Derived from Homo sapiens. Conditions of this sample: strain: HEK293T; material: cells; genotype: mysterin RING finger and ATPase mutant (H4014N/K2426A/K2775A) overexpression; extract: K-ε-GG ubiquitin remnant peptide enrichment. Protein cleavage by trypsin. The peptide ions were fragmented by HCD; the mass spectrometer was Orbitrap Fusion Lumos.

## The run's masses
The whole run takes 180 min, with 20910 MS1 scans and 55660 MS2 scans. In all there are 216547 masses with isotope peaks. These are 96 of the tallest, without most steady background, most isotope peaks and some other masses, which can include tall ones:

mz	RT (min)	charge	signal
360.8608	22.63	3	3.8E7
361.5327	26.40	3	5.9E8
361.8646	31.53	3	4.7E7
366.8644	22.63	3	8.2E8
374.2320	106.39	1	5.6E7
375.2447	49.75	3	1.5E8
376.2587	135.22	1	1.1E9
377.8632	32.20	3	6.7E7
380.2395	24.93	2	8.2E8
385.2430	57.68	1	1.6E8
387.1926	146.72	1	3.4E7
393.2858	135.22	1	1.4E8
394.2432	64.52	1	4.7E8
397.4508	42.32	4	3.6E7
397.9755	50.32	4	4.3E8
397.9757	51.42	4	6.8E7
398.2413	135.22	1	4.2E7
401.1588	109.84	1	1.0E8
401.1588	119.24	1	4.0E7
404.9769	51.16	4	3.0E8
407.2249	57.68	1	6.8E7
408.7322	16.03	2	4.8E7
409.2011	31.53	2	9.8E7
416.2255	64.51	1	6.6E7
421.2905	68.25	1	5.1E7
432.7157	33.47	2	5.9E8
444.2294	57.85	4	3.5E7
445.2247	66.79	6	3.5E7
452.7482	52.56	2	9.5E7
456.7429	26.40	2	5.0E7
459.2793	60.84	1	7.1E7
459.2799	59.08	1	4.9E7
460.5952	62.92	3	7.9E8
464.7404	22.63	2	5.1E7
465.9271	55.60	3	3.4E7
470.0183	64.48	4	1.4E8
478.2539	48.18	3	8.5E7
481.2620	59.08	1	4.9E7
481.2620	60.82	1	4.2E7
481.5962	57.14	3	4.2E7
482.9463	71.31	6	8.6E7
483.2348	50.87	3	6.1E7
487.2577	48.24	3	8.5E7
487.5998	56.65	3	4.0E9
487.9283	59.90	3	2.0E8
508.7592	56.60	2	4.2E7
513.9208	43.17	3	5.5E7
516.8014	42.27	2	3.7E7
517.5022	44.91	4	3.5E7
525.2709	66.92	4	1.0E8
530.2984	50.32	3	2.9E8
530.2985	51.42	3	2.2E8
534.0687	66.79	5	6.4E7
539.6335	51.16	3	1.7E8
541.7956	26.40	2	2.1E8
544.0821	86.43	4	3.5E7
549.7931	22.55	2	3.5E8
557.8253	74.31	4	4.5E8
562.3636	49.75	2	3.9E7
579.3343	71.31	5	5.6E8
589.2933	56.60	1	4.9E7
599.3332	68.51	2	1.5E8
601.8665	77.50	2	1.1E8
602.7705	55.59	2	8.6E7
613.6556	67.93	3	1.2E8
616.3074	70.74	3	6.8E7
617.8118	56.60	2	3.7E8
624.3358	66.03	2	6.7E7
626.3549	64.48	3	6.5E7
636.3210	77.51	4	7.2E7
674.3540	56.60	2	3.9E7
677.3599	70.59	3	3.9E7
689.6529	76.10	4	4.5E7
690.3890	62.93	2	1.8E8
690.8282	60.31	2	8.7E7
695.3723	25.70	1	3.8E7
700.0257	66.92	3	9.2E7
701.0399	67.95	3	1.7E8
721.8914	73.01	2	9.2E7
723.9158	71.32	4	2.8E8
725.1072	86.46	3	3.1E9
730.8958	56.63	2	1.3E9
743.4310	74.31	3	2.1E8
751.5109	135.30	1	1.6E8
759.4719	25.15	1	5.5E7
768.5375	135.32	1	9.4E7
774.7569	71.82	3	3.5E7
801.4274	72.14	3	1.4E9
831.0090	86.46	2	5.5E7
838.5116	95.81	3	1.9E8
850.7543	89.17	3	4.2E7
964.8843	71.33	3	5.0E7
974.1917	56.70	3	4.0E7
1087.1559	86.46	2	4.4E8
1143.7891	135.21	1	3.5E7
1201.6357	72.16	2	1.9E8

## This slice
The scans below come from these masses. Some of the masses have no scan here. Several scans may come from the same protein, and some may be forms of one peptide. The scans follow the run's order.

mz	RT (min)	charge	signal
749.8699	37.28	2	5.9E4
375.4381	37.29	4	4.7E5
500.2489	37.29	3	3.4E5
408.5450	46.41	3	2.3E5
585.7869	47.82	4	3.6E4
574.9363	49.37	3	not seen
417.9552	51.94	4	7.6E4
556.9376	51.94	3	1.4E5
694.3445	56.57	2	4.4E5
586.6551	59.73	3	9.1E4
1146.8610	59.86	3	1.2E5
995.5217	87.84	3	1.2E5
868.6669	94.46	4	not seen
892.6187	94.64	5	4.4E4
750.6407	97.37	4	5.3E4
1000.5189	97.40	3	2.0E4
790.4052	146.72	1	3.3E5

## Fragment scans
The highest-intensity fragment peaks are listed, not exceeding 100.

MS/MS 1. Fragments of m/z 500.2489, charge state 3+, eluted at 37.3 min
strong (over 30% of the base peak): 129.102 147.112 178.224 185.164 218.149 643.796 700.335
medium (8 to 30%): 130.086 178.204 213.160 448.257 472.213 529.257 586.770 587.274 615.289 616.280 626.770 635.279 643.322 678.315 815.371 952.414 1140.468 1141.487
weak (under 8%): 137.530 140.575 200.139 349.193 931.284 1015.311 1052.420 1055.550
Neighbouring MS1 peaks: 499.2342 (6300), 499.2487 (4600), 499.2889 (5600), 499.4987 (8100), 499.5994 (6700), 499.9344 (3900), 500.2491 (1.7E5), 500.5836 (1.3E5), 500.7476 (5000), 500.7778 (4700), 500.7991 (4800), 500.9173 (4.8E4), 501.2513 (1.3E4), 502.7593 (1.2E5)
Candidates: {"VINDK[GG]HDDVMAK": "99%"}
Protein: 26S proteasome non-ATPase regulatory subunit 1 (PSMD1, Q99460)
Fragment annotation: 147.11 (y1), 218.15 (y2), 349.19 (y3), 448.26 (y4), 678.32 (y6), 815.37 (y7), 529.26 (y8^2), 586.77 (y9^2), 643.80 (y10^2), 700.34 (y11^2), 213.16 (b2), 129.10 (y1-18), 130.09 (y1-17), 200.14 (y2-18), 635.28 (y10-17^2), 185.16 (a2), 472.21 (NDK[GG] internal)

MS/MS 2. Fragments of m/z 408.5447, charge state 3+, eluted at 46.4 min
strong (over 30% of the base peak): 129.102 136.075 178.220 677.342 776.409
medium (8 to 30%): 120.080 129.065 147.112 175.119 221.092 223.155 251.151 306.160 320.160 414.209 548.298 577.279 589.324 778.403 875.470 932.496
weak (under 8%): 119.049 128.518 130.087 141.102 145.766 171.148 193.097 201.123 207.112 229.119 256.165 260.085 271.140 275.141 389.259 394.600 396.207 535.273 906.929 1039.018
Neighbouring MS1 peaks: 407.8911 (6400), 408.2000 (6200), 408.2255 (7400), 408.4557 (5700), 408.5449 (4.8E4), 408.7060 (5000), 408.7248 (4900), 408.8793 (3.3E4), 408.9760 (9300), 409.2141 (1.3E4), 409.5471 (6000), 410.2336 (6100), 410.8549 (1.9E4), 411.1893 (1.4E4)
Candidates: {"GAYGVVEK[GG]MR": "99%"}
Protein: Dual specificity mitogen-activated protein kinase kinase 6 (MAP2K6, P52564)
Fragment annotation: 175.12 (y1), 306.16 (y2), 548.30 (y3), 677.34 (y4), 776.41 (y5), 875.47 (y6), 932.50 (y7), 129.07 (b2), 193.10 (YG-28 internal), 201.12 (VE-28 internal), 221.09 (YG internal), 229.12 (VE internal), 256.17 (GVV internal), 320.16 (YGV internal), 136.08 (imm(Y))

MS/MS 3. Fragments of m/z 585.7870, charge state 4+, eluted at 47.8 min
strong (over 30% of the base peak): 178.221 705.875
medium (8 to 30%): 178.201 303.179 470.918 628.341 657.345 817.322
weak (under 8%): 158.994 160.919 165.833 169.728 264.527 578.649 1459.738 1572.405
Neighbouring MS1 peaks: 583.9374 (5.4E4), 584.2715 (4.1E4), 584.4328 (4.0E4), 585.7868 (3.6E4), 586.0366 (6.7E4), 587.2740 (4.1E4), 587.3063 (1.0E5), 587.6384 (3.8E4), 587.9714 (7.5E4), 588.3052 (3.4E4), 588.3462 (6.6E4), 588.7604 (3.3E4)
Candidates: {"QC[Carbamidomethyl]VENADLPEGEKK[GG]PIDQR": "45%", "QC[Carbamidomethyl]VENADLPEGEK[GG]KPIDQR": "40%"}
Protein: 26S proteasome non-ATPase regulatory subunit 1 (PSMD1, Q99460)
Fragment annotation (best match): 303.18 (y2), 628.34 (y5), 657.35 (y10^2), 705.88 (y11^2), 470.92 (y11^3), 817.32 (b7)

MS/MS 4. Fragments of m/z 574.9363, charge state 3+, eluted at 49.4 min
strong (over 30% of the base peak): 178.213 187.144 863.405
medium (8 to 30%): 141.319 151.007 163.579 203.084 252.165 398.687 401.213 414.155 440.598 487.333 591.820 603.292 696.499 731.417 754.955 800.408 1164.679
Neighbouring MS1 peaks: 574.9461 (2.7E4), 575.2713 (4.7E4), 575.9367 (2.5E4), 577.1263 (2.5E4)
Candidates: {"TIDAGC[Carbamidomethyl]K[GG]PYMAPER": "60%"}
Protein: Dual specificity mitogen-activated protein kinase kinase 6 (MAP2K6, P52564), if the peptide is right
Fragment annotation: 401.21 (y3), 603.29 (y5), 863.41 (y7), 187.14 (a2)

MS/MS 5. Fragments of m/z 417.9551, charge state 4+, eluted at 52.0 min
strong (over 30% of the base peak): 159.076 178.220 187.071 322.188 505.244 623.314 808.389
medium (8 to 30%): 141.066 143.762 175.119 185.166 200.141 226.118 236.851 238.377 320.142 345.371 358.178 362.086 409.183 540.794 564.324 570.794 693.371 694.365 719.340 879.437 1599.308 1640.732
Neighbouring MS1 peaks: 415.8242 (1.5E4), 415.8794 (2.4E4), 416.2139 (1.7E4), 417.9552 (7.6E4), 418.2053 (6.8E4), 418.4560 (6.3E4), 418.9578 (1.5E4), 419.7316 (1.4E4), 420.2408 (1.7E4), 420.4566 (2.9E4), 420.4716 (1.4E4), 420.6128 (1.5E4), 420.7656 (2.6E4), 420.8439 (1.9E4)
Candidates: {"NKFDVDAADEK[GG]FR": "99%"}
Protein: 5'-3' exoribonuclease 2 (XRN2, Q9H0D6)
Fragment annotation: 175.12 (y1), 322.19 (y2), 564.32 (y3), 693.37 (y4), 808.39 (y5), 879.44 (y6), 505.24 (b4), 719.34 (b6), 226.12 (b2-17)

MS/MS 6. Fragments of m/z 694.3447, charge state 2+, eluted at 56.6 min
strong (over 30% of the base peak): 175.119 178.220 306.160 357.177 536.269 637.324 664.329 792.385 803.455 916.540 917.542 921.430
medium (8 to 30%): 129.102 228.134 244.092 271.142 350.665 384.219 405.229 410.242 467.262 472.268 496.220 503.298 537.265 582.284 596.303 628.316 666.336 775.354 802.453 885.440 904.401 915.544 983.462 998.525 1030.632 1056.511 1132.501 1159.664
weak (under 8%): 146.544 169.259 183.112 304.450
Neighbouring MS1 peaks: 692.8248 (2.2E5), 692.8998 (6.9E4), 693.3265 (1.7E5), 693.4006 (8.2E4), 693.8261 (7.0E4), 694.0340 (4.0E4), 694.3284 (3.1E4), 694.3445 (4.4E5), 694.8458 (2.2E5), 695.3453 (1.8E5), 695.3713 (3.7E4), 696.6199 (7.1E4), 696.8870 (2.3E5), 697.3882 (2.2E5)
Candidates: {"[Gln->pyro-Glu]-QLK[GG]EQQMVMR": "99%"}
Protein: Protein transport protein Sec61 subunit alpha isoform 1 (SEC61A1, P61619) (or a close relative)
Fragment annotation: 175.12 (y1), 306.16 (y2), 405.23 (y3), 536.27 (y4), 664.33 (y5), 792.39 (y6), 921.43 (y7), 582.28 (y8^2), 467.26 (b3), 596.30 (b4), 983.46 (b7), 775.35 (y6-17), 904.40 (y7-17)

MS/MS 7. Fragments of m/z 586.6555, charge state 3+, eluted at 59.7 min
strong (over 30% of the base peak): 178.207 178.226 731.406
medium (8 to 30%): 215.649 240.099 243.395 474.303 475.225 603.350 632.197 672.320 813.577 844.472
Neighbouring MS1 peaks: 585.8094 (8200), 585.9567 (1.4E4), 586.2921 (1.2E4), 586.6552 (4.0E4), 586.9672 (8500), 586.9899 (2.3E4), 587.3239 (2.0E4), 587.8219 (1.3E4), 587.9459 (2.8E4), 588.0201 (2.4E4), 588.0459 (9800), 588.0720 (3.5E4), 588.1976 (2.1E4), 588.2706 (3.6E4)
Candidates: {"QQSQLSK[GG]LQEVSLR": "90%"}
Protein: Tubulin-specific chaperone E (TBCE, Q15813)
Fragment annotation: 474.30 (y4), 603.35 (y5), 731.41 (y6), 844.47 (y7), 672.32 (b6), 240.10 (b2-17)

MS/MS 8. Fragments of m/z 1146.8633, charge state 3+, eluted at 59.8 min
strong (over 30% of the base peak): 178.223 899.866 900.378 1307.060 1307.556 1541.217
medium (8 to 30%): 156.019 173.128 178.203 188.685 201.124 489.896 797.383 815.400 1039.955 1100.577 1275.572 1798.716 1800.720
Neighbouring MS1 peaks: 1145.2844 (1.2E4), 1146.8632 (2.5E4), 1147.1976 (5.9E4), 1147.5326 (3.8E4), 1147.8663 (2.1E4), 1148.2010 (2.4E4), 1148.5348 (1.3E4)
Candidates: {"TVGTPIASVPGSTNTGTVPGSEKDSDSM[Oxidation]ETEEK[GG]": "35%", "TVGTPIASVPGSTNTGTVPGSEK[GG]DSDSM[Oxidation]ETEEK": "25%"}
Protein: 26S proteasome non-ATPase regulatory subunit 1 (PSMD1, Q99460), if the peptide is right
Fragment annotation (best match): 1798.72 (y15), 899.87 (y15^2), 1307.06 (y24^2), 201.12 (b2), 173.13 (a2), 1307.56 (y24^2 13C)

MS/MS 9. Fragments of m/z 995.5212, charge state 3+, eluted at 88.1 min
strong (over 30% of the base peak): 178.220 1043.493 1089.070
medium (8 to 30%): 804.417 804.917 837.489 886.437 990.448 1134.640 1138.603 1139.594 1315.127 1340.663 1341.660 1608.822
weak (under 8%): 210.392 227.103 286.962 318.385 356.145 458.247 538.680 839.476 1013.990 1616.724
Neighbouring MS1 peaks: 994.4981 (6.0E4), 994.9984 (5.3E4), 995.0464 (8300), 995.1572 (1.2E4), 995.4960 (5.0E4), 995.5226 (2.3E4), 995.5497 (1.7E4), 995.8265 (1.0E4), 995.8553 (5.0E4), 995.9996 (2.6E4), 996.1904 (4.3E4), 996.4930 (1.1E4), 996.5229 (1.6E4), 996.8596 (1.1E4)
Candidates: no peptide assigned

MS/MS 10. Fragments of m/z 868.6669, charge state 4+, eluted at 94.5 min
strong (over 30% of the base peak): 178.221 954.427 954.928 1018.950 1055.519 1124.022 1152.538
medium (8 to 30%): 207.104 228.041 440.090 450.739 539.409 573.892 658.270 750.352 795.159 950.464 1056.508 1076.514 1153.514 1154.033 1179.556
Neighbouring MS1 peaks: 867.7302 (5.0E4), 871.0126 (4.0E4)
Candidates: {"VPLNTC[Carbamidomethyl]LQELGPLEPEEMIEHC[Carbamidomethyl]LK[GG]C[Carbamidomethyl]YGK": "50%", "VPLNTC[Carbamidomethyl]LQELGPLEPEEMIEHC[Carbamidomethyl]LKC[Carbamidomethyl]YGK[GG]": "10%"}
Protein: Sister chromatid cohesion protein DCC1 (DSCC1, Q9BVC3), if the peptide is right
Fragment annotation (best match): 1179.56 (y8), 954.43 (y14^2), 1018.95 (y15^2), 1124.02 (y17^2), 1152.54 (y18^2), 1055.52 (b9), 954.93 (y14^2 13C)

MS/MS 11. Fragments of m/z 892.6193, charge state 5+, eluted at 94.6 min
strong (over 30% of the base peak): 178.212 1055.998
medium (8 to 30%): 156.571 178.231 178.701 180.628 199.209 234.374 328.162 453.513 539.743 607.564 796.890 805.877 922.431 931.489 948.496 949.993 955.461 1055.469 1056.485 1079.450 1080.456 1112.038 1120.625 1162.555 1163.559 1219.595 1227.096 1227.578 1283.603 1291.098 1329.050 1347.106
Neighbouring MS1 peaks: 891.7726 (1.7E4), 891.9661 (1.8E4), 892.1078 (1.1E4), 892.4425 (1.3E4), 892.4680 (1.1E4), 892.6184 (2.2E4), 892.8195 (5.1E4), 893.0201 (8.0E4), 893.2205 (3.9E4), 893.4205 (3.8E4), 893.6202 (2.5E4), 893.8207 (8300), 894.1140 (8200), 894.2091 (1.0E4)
Candidates: {"EALKDEYDDLSDLTAAQQETLSDWESQFTFKYHHVGK[GG]": "35%", "EALKDEYDDLSDLTAAQQETLSDWESQFTFK[GG]YHHVGK": "25%"}
Protein: Membrane-associated progesterone receptor component 1 (PGRMC1, O00264), if the peptide is right
Fragment annotation (best match): 796.89 (y12^2), 1112.04 (y17^2), 1162.56 (y18^2), 1227.10 (y19^2), 1291.10 (y20^2), 1079.45 (b9), 1080.46 (b9 13C)

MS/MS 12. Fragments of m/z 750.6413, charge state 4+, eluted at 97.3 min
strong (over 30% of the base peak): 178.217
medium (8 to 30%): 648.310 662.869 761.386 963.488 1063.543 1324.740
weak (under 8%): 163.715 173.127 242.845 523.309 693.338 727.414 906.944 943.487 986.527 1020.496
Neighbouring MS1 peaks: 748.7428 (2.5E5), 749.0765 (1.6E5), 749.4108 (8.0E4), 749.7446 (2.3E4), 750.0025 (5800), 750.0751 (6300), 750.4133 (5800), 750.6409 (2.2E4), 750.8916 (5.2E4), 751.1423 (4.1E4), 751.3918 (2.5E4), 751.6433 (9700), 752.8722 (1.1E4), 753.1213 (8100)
Candidates: {"M[Oxidation]ITSAAGIISLLDEDEPQLK[GG]EFALHK": "85%"}
Protein: 26S proteasome non-ATPase regulatory subunit 1 (PSMD1, Q99460)
Fragment annotation: 1324.74 (y10), 662.87 (y10^2), 906.94 (y14^2), 963.49 (y15^2), 1063.54 (y17^2), 648.31 (b7), 761.39 (b8), 943.49 (b10-18)

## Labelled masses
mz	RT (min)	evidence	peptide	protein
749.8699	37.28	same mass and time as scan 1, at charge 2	VINDK[GG]HDDVMAK	PSMD1
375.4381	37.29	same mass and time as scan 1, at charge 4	VINDK[GG]HDDVMAK	PSMD1
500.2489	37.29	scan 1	VINDK[GG]HDDVMAK	PSMD1
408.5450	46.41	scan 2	GAYGVVEK[GG]MR	MAP2K6
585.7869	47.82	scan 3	QC[Carbamidomethyl]VENADLPEGEKK[GG]PIDQR (site uncertain)	PSMD1
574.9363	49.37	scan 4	TIDAGC[Carbamidomethyl]K[GG]PYMAPER (uncertain)	MAP2K6, if the peptide is right
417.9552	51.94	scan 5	NKFDVDAADEK[GG]FR	XRN2
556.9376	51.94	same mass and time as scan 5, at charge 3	NKFDVDAADEK[GG]FR	XRN2
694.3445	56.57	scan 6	[Gln->pyro-Glu]-QLK[GG]EQQMVMR	SEC61A1 (or a close relative)
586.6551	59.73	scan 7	QQSQLSK[GG]LQEVSLR	TBCE
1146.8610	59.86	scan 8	TVGTPIASVPGSTNTGTVPGSEKDSDSM[Oxidation]ETEEK[GG] (only a guess)	PSMD1, if the peptide is right
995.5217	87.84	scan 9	unknown	-
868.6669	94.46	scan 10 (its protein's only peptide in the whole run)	VPLNTC[Carbamidomethyl]LQELGPLEPEEMIEHC[Carbamidomethyl]LK[GG]C[Carbamidomethyl]YGK (only a guess)	DSCC1, if the peptide is right (rests on one peptide)
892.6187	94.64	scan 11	EALKDEYDDLSDLTAAQQETLSDWESQFTFKYHHVGK[GG] (only a guess)	PGRMC1, if the peptide is right
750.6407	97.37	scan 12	M[Oxidation]ITSAAGIISLLDEDEPQLK[GG]EFALHK	PSMD1
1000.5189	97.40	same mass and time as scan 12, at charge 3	M[Oxidation]ITSAAGIISLLDEDEPQLK[GG]EFALHK	PSMD1
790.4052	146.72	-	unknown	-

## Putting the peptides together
- Scans 1, 3 and 12: 3 peptides of 26S proteasome non-ATPase regulatory subunit 1 (PSMD1, Q99460). These scans cover residues 1-26, 111-129 and 716-727 of its 953 residues. Scan 8 may belong here too.